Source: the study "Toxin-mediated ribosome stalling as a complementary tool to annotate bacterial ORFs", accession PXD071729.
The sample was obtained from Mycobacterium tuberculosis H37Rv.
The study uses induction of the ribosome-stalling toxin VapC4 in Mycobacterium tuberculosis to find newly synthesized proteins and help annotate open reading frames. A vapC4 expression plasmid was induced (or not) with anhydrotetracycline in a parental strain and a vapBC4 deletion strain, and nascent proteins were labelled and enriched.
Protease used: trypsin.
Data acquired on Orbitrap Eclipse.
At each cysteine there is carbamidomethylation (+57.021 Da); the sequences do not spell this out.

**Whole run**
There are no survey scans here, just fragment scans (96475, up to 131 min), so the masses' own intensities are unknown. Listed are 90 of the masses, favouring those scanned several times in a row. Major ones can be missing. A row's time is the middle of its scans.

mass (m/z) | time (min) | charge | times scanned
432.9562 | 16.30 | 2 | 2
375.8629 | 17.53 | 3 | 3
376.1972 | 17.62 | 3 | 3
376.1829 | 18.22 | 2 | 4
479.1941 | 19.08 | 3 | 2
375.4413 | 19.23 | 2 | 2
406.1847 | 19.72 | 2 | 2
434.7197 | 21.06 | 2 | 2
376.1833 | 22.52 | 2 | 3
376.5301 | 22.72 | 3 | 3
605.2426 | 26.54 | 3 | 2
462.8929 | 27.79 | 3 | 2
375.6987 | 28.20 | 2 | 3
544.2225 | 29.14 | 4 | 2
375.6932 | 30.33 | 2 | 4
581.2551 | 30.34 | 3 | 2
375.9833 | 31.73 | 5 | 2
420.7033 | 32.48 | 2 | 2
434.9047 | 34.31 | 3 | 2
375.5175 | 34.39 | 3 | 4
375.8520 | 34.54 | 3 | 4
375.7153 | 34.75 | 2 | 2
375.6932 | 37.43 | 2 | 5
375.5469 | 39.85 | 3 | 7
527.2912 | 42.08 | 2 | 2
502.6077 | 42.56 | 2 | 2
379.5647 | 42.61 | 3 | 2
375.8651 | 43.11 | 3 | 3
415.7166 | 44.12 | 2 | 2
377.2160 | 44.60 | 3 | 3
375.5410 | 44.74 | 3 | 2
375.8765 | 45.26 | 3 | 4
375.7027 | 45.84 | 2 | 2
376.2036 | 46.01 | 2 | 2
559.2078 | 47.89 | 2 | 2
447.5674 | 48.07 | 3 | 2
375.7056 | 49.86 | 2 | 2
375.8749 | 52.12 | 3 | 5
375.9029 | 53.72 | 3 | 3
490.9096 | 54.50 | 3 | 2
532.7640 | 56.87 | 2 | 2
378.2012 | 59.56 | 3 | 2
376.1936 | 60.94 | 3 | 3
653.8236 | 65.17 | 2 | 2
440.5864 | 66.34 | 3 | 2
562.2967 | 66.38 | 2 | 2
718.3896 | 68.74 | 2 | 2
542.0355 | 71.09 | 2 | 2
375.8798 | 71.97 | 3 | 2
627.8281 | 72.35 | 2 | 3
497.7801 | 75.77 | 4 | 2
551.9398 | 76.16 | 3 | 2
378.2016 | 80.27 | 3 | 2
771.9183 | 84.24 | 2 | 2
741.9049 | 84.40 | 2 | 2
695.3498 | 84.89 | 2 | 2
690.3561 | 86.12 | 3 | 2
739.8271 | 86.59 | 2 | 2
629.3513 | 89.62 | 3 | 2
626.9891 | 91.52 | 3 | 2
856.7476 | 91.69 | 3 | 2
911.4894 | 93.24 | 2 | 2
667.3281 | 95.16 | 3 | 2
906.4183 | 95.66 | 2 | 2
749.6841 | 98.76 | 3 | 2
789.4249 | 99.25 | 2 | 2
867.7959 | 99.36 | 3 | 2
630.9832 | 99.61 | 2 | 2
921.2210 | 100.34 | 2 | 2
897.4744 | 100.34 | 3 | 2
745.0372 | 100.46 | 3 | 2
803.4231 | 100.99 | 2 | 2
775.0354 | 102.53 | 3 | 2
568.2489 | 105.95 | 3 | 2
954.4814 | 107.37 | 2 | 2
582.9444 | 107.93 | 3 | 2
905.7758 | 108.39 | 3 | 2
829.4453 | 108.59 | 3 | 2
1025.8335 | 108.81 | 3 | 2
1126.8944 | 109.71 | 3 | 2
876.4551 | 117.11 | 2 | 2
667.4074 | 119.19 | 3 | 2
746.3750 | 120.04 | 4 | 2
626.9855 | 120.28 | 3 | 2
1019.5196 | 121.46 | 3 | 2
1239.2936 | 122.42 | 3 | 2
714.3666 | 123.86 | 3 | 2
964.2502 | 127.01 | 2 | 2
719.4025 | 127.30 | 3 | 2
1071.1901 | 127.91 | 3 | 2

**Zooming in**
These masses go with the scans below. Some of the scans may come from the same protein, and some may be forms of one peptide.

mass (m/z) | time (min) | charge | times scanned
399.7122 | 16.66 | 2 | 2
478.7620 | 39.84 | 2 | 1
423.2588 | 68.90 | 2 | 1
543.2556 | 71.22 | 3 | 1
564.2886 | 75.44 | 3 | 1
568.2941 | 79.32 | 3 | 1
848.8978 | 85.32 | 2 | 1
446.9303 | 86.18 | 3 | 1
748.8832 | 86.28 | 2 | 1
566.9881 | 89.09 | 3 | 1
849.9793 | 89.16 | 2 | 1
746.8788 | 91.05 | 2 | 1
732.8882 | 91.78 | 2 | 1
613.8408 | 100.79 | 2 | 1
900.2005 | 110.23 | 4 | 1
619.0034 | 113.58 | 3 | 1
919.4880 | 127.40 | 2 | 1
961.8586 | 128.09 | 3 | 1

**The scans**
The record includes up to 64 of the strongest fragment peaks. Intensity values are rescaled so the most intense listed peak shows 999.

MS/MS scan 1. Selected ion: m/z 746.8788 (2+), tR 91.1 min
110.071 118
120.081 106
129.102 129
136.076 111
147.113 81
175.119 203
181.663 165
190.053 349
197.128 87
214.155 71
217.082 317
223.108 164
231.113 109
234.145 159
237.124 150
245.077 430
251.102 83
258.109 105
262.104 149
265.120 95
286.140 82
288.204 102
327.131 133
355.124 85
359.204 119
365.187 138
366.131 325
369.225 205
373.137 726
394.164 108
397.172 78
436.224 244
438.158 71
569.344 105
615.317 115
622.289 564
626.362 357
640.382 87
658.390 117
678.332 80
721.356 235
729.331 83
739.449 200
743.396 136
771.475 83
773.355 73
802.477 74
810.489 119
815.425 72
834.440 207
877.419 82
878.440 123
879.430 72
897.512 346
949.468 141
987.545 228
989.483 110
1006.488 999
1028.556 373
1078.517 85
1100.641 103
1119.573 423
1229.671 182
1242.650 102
Suggested sequence: SYDVMSAIGPSPLR
How sure: 99%
From: Carboxyltransferase domain-containing protein (Rv0263c, P95220)
Peak labels: 175.119 is y1; 288.204 is y2; 569.344 is y5; 626.362 is y6; 739.449 is y7; 810.489 is y8; 897.512 is y9; 1028.556 is y10; 1242.650 is y12; 251.102 is b2; 366.131 is b3; 223.108 is a2; 136.076 is imm. Y
Looks chimeric with: DEQIGDLVGEAMSK, 2+, precursor 746.35. Ions: 147.113 is y1; 234.145 is y2; 245.077 is b2; 365.187 is y3; 373.137 is b3; 436.224 is y4; 622.289 is y6; 721.356 is y7; 834.440 is y8; 949.468 is y9; 1006.488 is y10; 1119.573 is y11

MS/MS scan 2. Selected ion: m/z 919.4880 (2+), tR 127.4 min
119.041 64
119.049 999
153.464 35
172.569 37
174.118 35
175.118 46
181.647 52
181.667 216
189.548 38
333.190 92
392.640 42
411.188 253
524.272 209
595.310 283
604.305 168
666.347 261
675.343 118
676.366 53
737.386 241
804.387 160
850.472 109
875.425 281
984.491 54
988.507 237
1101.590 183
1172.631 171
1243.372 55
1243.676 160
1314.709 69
Suggested sequence: [Gln->pyro-Glu]-QAIDLAAALLAEAGVDSAR
How sure: 99%
From: Release factor glutamine methyltransferase (prmC, P9WHV3)
Peak labels: 175.118 is y1; 333.190 is y3; 604.305 is y6; 675.343 is y7; 804.387 is y8; 875.425 is y9; 988.507 is y10; 1101.590 is y11; 1172.631 is y12; 1243.676 is y13; 1314.709 is y14; 411.188 is b4; 524.272 is b5; 595.310 is b6; 666.347 is b7; 737.386 is b8; 850.472 is b9

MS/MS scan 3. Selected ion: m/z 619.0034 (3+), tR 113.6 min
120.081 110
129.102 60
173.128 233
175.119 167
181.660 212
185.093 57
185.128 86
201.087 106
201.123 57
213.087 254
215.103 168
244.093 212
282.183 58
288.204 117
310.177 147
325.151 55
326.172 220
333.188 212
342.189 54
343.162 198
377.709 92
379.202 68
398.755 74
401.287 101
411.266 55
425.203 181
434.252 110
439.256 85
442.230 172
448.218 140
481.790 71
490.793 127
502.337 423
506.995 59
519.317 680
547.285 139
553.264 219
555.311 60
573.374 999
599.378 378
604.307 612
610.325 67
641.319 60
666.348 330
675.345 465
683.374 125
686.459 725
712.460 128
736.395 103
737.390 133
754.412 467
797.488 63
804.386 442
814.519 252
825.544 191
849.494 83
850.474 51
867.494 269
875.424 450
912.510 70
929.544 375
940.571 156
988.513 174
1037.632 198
Compared with scan 2, this peptide measures about 17.03 Da heavier. The peaks in common include scan 2's y1, y3, y6, y7, y8, y9 and y10. Moved by the same mass: scan 2's b7 to 683.374, b8 to 754.412, b9 to 867.494.
Suggested sequence: QAIDLAAALLAEAGVDSAR
How sure: 99%
From: Release factor glutamine methyltransferase (prmC, P9WHV3)
Peak labels: 175.119 is y1; 333.188 is y3; 448.218 is y4; 547.285 is y5; 604.307 is y6; 675.345 is y7; 804.386 is y8; 875.424 is y9; 988.513 is y10; 683.374 is b7; 754.412 is b8; 867.494 is b9; 666.348 is b7-17; 736.395 is b8-18; 737.390 is b8-17; 850.474 is b9-17; 343.162 is int AGVD

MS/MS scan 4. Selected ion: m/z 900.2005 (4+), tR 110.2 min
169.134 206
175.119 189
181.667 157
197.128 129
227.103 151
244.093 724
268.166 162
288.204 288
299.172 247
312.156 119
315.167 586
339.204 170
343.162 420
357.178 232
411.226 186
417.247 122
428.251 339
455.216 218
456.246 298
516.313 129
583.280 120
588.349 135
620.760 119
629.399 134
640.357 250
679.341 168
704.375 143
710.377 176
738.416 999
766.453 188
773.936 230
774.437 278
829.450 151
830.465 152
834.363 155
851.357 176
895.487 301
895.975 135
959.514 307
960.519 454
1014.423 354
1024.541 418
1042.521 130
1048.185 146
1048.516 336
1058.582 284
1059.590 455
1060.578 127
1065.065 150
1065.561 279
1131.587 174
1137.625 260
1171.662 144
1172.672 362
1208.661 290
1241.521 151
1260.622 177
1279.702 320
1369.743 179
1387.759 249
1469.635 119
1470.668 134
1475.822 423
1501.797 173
Suggested sequence: AGDVLPVGEHTDDYPELDQAPVAAIEEHLVELR
How sure: 99%
From: Carboxyltransferase domain-containing protein (Rv0263c, P95220)
Peak labels: 175.119 is y1; 288.204 is y2; 417.247 is y3; 516.313 is y4; 629.399 is y5; 766.453 is y6; 299.172 is y7(3+); 1024.541 is y8; 1137.625 is y9; 1208.661 is y10; 1279.702 is y11; 640.357 is y11(2+); 1475.822 is y13; 738.416 is y13(2+); 773.936 is y14(2+); 1065.065 is y19(2+); 710.377 is y19(3+); 1048.185 is y28(3+); 244.093 is b3; 343.162 is b4; 456.246 is b5; 829.450 is y15-17(2+); 315.167 is a4; 428.251 is a5; 169.134 is int PV-28; 197.128 is int PV; 227.103 is int PE; 268.166 is int APV; 339.204 is int APVA; 357.178 is int LDQ; 455.216 is int PELD; 774.437 is y14(2+) 13C; 1048.516 is y28(3+) 13C; 1065.561 is y19(2+) 13C
Looks chimeric with: NALNSQLVEELTQAIR, 2+, precursor 899.99. Ions: 588.349 is y5; 959.514 is y8; 1058.582 is y9; 1171.662 is y10

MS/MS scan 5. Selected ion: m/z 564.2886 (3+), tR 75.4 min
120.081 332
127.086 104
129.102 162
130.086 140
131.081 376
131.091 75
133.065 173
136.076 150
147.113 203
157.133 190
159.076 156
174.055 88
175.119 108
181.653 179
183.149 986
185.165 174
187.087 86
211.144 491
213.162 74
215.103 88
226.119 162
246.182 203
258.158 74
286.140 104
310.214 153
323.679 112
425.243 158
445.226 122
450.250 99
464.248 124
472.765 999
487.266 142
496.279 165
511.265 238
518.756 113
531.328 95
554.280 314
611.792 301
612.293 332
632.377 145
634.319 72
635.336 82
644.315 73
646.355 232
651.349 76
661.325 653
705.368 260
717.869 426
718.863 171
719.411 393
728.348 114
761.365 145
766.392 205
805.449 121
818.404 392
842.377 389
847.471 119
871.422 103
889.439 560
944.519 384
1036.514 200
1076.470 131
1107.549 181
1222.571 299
Suggested sequence: unknown
Several fragments fit a peptide of similar m/z: SAPLVDAFAGDDREVK, 3+, precursor 563.95. Ions: 147.113 is y1; 159.076 is b2; 246.182 is y2; 531.328 is y4; 646.355 is y5; 818.404 is y7; 889.439 is y8; 1107.549 is y10; 1222.571 is y11

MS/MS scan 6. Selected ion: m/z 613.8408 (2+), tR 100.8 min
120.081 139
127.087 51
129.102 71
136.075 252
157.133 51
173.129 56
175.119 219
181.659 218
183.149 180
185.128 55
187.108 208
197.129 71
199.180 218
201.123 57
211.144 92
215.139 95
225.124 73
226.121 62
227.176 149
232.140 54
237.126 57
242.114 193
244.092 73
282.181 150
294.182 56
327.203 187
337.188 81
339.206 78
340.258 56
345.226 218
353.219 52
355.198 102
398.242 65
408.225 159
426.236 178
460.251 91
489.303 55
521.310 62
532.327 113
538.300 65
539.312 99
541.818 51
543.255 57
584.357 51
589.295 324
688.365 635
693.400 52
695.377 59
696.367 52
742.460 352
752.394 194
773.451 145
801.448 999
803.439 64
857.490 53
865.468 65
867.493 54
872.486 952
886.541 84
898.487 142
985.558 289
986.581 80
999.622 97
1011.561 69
Suggested sequence: SGPLALVEDLGR
How sure: 99%
From: Carboxyltransferase domain-containing protein (Rv0263c, P95220)
Peak labels: 175.119 is y1; 232.140 is y2; 345.226 is y3; 460.251 is y4; 589.295 is y5; 688.365 is y6; 801.448 is y7; 872.486 is y8; 541.818 is y10(2+); 242.114 is b3; 355.198 is b4; 426.236 is b5; 337.188 is b4-18; 408.225 is b5-18; 521.310 is b6-18; 327.203 is a4; 398.242 is a5; 157.133 is int LA-28; 183.149 is int PL-28; 185.128 is int LA; 211.144 is int PL; 282.181 is int PLA; 339.206 is int GPLA

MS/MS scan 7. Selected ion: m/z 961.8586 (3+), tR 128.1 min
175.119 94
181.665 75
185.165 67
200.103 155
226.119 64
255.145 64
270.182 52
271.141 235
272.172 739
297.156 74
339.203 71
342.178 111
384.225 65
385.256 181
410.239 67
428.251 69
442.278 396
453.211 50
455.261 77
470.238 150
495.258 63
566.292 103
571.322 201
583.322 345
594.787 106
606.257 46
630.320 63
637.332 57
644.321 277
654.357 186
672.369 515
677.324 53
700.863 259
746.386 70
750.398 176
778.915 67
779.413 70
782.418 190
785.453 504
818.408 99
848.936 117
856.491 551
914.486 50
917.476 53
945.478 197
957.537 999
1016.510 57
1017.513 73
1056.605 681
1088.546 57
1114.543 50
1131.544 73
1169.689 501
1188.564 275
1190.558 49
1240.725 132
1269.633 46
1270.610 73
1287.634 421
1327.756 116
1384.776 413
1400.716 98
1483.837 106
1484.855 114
Suggested sequence: AQAAQIAQYADGVIVGSALVTALTEGLPR
How sure: 99%
From: Tryptophan synthase alpha chain (trpA, P9WFY1)
Peak labels: 175.119 is y1; 272.172 is y2; 385.256 is y3; 442.278 is y4; 571.322 is y5; 672.369 is y6; 785.453 is y7; 856.491 is y8; 957.537 is y9; 1056.605 is y10; 1169.689 is y11; 1240.725 is y12; 1327.756 is y13; 1384.776 is y14; 1483.837 is y15; 200.103 is b2; 271.141 is b3; 342.178 is b4; 470.238 is b5; 583.322 is b6; 654.357 is b7; 782.418 is b8; 945.478 is b9; 1016.510 is b10; 1131.544 is b11; 1188.564 is b12; 1287.634 is b13; 1400.716 is b14; 255.145 is y2-17; 384.225 is y7-18(2+); 453.211 is b5-17; 566.292 is b6-17; 637.332 is b7-17; 1269.633 is b13-18; 1270.610 is b13-17; 270.182 is int GVI

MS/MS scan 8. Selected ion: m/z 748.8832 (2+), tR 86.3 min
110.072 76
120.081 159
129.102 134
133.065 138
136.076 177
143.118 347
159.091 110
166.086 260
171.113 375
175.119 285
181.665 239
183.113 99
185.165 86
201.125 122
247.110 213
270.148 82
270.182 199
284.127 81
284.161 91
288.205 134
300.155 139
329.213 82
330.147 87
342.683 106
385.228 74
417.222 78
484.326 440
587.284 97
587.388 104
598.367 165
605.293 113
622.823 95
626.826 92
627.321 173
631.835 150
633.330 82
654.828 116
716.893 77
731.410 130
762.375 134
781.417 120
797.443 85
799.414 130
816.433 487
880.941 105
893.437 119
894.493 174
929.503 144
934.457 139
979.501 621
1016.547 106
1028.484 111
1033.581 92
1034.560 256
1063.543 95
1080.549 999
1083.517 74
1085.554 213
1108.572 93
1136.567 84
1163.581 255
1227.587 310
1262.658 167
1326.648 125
Suggested sequence: AVVM[Oxidation]TYW[Dioxidation]NPVLR
How sure: 90%
From: Tryptophan synthase alpha chain (trpA, P9WFY1)
Peak labels: 175.119 is y1; 288.205 is y2; 484.326 is y4; 598.367 is y5; 816.433 is y6; 979.501 is y7; 1080.549 is y8; 1227.587 is y9; 1326.648 is y10; 171.113 is b2; 270.182 is b3; 417.222 is b4; 799.414 is y6-17; 1163.581 is y9-64; 605.293 is y9-18(2+); 1262.658 is y10-64; 654.828 is y10-18(2+); 143.118 is a2; 247.110 is int VM[Oxidation]; 136.076 is imm. Y; 159.091 is imm. W

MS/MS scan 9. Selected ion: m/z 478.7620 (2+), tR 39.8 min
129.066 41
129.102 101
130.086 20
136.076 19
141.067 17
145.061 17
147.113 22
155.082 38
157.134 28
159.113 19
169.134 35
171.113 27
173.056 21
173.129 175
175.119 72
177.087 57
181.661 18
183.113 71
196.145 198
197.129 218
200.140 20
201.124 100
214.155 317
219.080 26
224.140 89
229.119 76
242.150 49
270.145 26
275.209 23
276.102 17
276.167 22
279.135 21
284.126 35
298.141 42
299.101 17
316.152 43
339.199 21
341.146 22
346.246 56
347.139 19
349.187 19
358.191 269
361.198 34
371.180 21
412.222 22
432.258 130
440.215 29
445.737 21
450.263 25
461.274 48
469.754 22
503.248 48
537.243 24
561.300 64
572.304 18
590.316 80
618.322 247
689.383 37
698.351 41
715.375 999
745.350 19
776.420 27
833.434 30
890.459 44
Suggested sequence: QLPGEGVTR
How sure: 99%
From: Carboxyltransferase domain-containing protein (Rv0263c, P95220)
Peak labels: 175.119 is y1; 276.167 is y2; 432.258 is y4; 561.300 is y5; 618.322 is y6; 715.375 is y7; 358.191 is y7(2+); 242.150 is b2; 698.351 is y7-17; 349.187 is y7-18(2+); 224.140 is b2-18; 214.155 is a2; 469.754 is p-18(2+); 155.082 is int PG; 173.129 is int VT-28; 183.113 is int VT-18; 201.124 is int VT; 284.126 is int PGE; 341.146 is int PGEG; 440.215 is int PGEGV

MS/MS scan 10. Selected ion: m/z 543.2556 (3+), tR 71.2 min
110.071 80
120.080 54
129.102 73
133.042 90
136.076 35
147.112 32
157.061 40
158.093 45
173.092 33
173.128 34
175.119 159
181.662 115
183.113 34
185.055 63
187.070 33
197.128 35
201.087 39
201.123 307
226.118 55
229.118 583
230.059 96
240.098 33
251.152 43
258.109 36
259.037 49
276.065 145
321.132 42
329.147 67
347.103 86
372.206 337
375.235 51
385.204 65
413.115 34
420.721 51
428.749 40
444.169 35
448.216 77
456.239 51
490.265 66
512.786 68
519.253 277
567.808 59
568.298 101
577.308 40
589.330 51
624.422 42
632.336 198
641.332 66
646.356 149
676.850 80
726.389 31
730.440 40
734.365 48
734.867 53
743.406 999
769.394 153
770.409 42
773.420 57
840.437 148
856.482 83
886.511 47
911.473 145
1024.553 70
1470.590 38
Suggested sequence: CDAEQLAAHLAGTDR
How sure: 99%
From: Release factor glutamine methyltransferase (prmC, P9WHV3)
Peak labels: 175.119 is y1; 448.216 is y4; 519.253 is y5; 632.336 is y6; 769.394 is y7; 385.204 is y7(2+); 840.437 is y8; 420.721 is y8(2+); 911.473 is y9; 456.239 is y9(2+); 1024.553 is y10; 512.786 is y10(2+); 641.332 is y12(2+); 676.850 is y13(2+); 734.365 is y14(2+); 276.065 is b2; 347.103 is b3; 158.093 is y1-17; 567.808 is y11-18(2+); 568.298 is y11-17(2+); 133.042 is a1; 329.147 is int AEQ; 110.071 is imm. H; 734.867 is y14(2+) 13C
Looks chimeric with: VEIPGVDTVR, 2+, precursor 542.80. Ions: 229.118 is b2; 375.235 is y3; 490.265 is y4; 589.330 is y5; 646.356 is y6; 743.406 is y7

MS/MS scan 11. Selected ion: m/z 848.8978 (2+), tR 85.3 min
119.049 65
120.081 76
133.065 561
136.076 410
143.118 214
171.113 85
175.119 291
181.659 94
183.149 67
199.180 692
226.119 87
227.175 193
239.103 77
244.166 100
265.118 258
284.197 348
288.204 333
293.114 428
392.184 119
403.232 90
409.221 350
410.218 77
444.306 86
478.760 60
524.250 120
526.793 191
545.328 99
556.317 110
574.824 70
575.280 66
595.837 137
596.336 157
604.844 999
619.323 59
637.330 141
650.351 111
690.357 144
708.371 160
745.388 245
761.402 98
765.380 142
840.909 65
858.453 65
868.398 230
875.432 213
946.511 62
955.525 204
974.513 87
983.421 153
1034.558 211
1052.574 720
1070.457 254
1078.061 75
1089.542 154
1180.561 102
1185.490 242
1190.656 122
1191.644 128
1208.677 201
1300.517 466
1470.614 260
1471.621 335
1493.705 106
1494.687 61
Suggested sequence: IIGIDDSDCALDYAR
How sure: 99%
From: Release factor glutamine methyltransferase (prmC, P9WHV3)
Peak labels: 175.119 is y1; 409.221 is y3; 524.250 is y4; 637.330 is y5; 708.371 is y6; 868.398 is y7; 983.421 is y8; 1070.457 is y9; 1185.490 is y10; 1300.517 is y11; 1470.614 is y13; 227.175 is b2; 284.197 is b3; 619.323 is y5-18; 690.357 is y6-18; 199.180 is a2; 392.184 is int LDY; 136.076 is imm. Y; 1471.621 is y13 13C

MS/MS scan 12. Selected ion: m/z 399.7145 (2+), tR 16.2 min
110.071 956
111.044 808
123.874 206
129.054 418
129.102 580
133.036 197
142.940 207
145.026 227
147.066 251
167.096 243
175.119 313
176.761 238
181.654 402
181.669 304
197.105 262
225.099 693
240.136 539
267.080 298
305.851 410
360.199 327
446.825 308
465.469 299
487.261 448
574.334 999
Suggested sequence: SHTLANR
How sure: 80%
From: Carboxyltransferase domain-containing protein (Rv0263c, P95220), if the peptide is right
Peak labels: 175.119 is y1; 360.199 is y3; 574.334 is y5; 225.099 is b2; 197.105 is a2; 110.071 is imm. H

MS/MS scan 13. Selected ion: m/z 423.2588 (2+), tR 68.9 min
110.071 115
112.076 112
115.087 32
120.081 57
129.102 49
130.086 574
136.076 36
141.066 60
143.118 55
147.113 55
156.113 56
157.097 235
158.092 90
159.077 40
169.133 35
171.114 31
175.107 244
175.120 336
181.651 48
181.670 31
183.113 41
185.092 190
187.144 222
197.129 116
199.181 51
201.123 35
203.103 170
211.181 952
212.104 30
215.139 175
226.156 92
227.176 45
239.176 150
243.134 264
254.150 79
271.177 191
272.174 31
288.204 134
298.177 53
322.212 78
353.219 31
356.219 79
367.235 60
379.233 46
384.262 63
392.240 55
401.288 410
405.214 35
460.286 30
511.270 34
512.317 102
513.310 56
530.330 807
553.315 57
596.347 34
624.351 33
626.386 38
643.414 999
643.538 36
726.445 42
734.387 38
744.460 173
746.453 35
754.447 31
Suggested sequence: TTLEILR
How sure: 99%
From: Carboxyltransferase domain-containing protein (Rv0263c, P95220)
Peak labels: 175.120 is y1; 288.204 is y2; 401.288 is y3; 530.330 is y4; 643.414 is y5; 322.212 is y5(2+); 744.460 is y6; 203.103 is b2; 158.092 is y1-17; 271.177 is y2-17; 384.262 is y3-17; 512.317 is y4-18; 626.386 is y5-17; 726.445 is y6-18; 185.092 is b2-18; 298.177 is b3-18; 175.107 is a2; 187.144 is int TL-28; 197.129 is int TL-18; 199.181 is int IL-28; 215.139 is int TL; 227.176 is int IL; 243.134 is int LE; 356.219 is int LEI

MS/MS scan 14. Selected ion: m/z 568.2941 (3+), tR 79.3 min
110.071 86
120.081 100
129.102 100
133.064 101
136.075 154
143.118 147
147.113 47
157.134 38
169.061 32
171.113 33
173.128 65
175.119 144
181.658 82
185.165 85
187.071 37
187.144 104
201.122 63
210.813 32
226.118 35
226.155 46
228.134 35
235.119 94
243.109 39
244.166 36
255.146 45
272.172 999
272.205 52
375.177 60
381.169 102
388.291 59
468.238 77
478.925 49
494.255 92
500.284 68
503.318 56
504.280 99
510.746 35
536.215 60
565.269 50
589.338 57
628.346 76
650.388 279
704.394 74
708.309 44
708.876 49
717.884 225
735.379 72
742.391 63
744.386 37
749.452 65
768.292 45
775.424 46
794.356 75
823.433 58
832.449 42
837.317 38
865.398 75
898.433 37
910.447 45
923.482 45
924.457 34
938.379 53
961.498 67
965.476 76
Suggested sequence: WGHLPLAGENGAIDPR
How sure: 99%
From: Release factor glutamine methyltransferase (prmC, P9WHV3)
Peak labels: 175.119 is y1; 272.172 is y2; 500.284 is y4; 628.346 is y6; 742.391 is y7; 381.169 is b3; 494.255 is b4; 704.394 is b6; 775.424 is b7; 832.449 is b8; 961.498 is b9; 255.146 is y2-17; 910.447 is y9-18; 243.109 is int NGA; 110.071 is imm. H

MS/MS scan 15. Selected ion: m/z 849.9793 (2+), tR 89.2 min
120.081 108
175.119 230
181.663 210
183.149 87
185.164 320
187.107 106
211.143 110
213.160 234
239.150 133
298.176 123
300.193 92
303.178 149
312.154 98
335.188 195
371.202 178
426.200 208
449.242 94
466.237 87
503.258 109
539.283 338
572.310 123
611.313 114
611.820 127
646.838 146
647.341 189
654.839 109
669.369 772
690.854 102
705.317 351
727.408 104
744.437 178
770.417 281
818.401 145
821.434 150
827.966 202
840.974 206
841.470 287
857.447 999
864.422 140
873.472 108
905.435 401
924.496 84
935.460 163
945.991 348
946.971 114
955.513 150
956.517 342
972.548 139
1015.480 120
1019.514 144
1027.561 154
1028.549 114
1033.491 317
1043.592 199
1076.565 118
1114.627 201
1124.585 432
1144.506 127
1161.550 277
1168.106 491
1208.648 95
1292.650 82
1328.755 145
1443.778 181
Suggested sequence: VRDTLAAVEAISIAGGR
How sure: 99%
From: Tryptophan synthase alpha chain (trpA, P9WFY1)
Peak labels: 175.119 is y1; 744.437 is y8; 873.472 is y9; 972.548 is y10; 1043.592 is y11; 1114.627 is y12; 1328.755 is y14; 1443.778 is y15; 371.202 is b3; 727.408 is b7; 955.513 is b9; 239.150 is b2-17; 1208.648 is b12-18; 840.974 is p-18(2+); 841.470 is p-17(2+)

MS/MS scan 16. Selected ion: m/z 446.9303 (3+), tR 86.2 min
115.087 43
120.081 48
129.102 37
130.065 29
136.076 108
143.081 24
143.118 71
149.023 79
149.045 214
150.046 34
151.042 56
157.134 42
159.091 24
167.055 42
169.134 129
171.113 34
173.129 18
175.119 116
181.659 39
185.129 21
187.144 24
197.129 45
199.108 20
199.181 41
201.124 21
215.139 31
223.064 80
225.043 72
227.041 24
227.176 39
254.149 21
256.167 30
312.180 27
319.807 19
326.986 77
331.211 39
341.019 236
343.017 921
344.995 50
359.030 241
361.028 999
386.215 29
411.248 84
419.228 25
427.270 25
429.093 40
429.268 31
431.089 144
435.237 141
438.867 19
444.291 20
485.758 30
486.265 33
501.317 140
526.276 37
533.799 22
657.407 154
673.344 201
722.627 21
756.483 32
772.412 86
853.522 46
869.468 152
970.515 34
Suggested sequence: AVSDIPVGVGLGVR
How sure: 90%
From: Tryptophan synthase alpha chain (trpA, P9WFY1)
Peak labels: 175.119 is y1; 331.211 is y3; 444.291 is y4; 501.317 is y5; 657.407 is y7; 756.483 is y8; 853.522 is y9; 427.270 is y9(2+); 171.113 is b2; 486.265 is b5; 143.118 is a2

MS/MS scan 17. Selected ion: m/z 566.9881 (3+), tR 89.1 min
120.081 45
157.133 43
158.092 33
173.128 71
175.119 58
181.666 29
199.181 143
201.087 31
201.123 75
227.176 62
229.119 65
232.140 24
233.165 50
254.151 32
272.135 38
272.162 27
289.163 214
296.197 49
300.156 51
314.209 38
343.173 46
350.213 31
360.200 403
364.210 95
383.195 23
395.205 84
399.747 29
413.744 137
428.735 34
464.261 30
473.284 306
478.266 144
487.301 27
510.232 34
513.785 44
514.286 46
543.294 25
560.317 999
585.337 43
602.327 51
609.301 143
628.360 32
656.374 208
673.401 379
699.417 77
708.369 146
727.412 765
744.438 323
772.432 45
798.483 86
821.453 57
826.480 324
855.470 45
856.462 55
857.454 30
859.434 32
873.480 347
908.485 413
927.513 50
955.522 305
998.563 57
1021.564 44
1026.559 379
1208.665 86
Same neutral mass as scan 15, at another charge and at about the same time. Shared peaks include that scan's b7, b9, y1, y8 and y9.
Suggested sequence: VRDTLAAVEAISIAGGR
How sure: 99%
From: Tryptophan synthase alpha chain (trpA, P9WFY1)
Peak labels: 175.119 is y1; 232.140 is y2; 289.163 is y3; 360.200 is y4; 473.284 is y5; 560.317 is y6; 673.401 is y7; 744.438 is y8; 873.480 is y9; 585.337 is b5; 656.374 is b6; 727.412 is b7; 364.210 is b7(2+); 826.480 is b8; 413.744 is b8(2+); 955.522 is b9; 478.266 is b9(2+); 1026.559 is b10; 513.785 is b10(2+); 158.092 is y1-17; 272.135 is y3-17; 343.173 is y4-17; 543.294 is y6-17; 855.470 is y9-18; 856.462 is y9-17; 428.735 is y9-17(2+); 120.081 is b2-17(2+); 1208.665 is b12-18; 699.417 is a7; 798.483 is a8; 998.563 is a10; 173.128 is int IS-28; 201.087 is int EA; 201.123 is int IS; 229.119 is int VE; 254.151 is int AIS-18; 272.162 is int AIS; 300.156 is int AVE; 514.286 is b10(2+) 13C
Looks chimeric with: LLSLVVDGYR, 2+, precursor 567.83. Ions: 227.176 is b2; 314.209 is b3; 395.205 is y3; 510.232 is y4; 609.301 is y5; 708.369 is y6; 821.453 is y7; 908.485 is y8; 1021.564 is y9

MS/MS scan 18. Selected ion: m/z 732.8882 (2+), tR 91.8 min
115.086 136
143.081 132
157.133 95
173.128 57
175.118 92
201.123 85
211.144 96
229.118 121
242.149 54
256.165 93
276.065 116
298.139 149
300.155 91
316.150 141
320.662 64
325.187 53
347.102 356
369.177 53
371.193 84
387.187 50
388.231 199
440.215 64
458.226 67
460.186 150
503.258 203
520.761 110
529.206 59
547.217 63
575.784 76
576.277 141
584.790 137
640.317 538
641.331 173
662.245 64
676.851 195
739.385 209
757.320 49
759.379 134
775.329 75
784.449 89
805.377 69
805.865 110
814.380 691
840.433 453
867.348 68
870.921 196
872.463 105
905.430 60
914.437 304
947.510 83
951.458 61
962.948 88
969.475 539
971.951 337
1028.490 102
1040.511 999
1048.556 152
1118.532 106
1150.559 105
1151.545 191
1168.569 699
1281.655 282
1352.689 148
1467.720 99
Against scan 8, this peptide measures about 31.99 Da lighter. The peaks in common include that scan's y1. Shifted by that mass: that scan's y6 to 784.449, y7 to 947.510, y8 to 1048.556.
Suggested sequence: AVVM[Oxidation]TYWNPVLR
How sure: 90%
From: Tryptophan synthase alpha chain (trpA, P9WFY1)
Peak labels: 175.118 is y1; 784.449 is y6; 947.510 is y7; 1048.556 is y8
Looks chimeric with: AALDSLCDALQAETVHDNVR, 3+, precursor 733.35. Ions: 143.081 is b2; 256.165 is b3; 371.193 is b4; 388.231 is y3; 458.226 is b5; 503.258 is y4; 640.317 is y5; 739.385 is y6; 840.433 is y7; 969.475 is y8; 1040.511 is y9; 1168.569 is y10; 1281.655 is y11; 1352.689 is y12; 1467.720 is y13

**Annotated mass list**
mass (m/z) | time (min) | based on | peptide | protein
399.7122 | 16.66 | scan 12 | SHTLANR (uncertain) | Carboxyltransferase domain-containing protein (P95220), if the peptide is right
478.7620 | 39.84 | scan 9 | QLPGEGVTR | Carboxyltransferase domain-containing protein (P95220)
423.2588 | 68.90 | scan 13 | TTLEILR | Carboxyltransferase domain-containing protein (P95220)
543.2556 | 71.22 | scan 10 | CDAEQLAAHLAGTDR | prmC
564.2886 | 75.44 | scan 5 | unknown | -
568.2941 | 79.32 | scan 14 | WGHLPLAGENGAIDPR | prmC
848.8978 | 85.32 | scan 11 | IIGIDDSDCALDYAR | prmC
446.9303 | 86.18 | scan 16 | AVSDIPVGVGLGVR | trpA
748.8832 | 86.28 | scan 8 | AVVM[Oxidation]TYW[Dioxidation]NPVLR | trpA
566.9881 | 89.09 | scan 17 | VRDTLAAVEAISIAGGR | trpA
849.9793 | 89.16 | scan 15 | VRDTLAAVEAISIAGGR | trpA
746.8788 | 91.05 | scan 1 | SYDVMSAIGPSPLR | Carboxyltransferase domain-containing protein (P95220)
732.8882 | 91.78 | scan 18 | AVVM[Oxidation]TYWNPVLR | trpA
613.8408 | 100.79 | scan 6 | SGPLALVEDLGR | Carboxyltransferase domain-containing protein (P95220)
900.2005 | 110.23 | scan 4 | AGDVLPVGEHTDDYPELDQAPVAAIEEHLVELR | Carboxyltransferase domain-containing protein (P95220)
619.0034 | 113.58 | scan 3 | QAIDLAAALLAEAGVDSAR | prmC
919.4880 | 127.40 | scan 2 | [Gln->pyro-Glu]-QAIDLAAALLAEAGVDSAR | prmC
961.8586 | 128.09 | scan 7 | AQAAQIAQYADGVIVGSALVTALTEGLPR | trpA

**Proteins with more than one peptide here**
- Scans 1, 4, 6, 9 and 13: 5 peptides of Carboxyltransferase domain-containing protein (Rv0263c, P95220). These scans cover residues 2-20, 132-178 and 225-233 of its 300 residues. Scan 12 may belong here too.
- Scans 2, 3, 10, 11 and 14: 4 peptides of Release factor glutamine methyltransferase (prmC, P9WHV3). These scans cover residues 5-38, 140-154 and 281-296 of its 304 residues.
- Scans 7, 8, 15, 16, 17 and 18: 4 peptides of Tryptophan synthase alpha chain (trpA, P9WFY1). These scans cover residues 86-114, 208-221 and 224-252 of its 270 residues.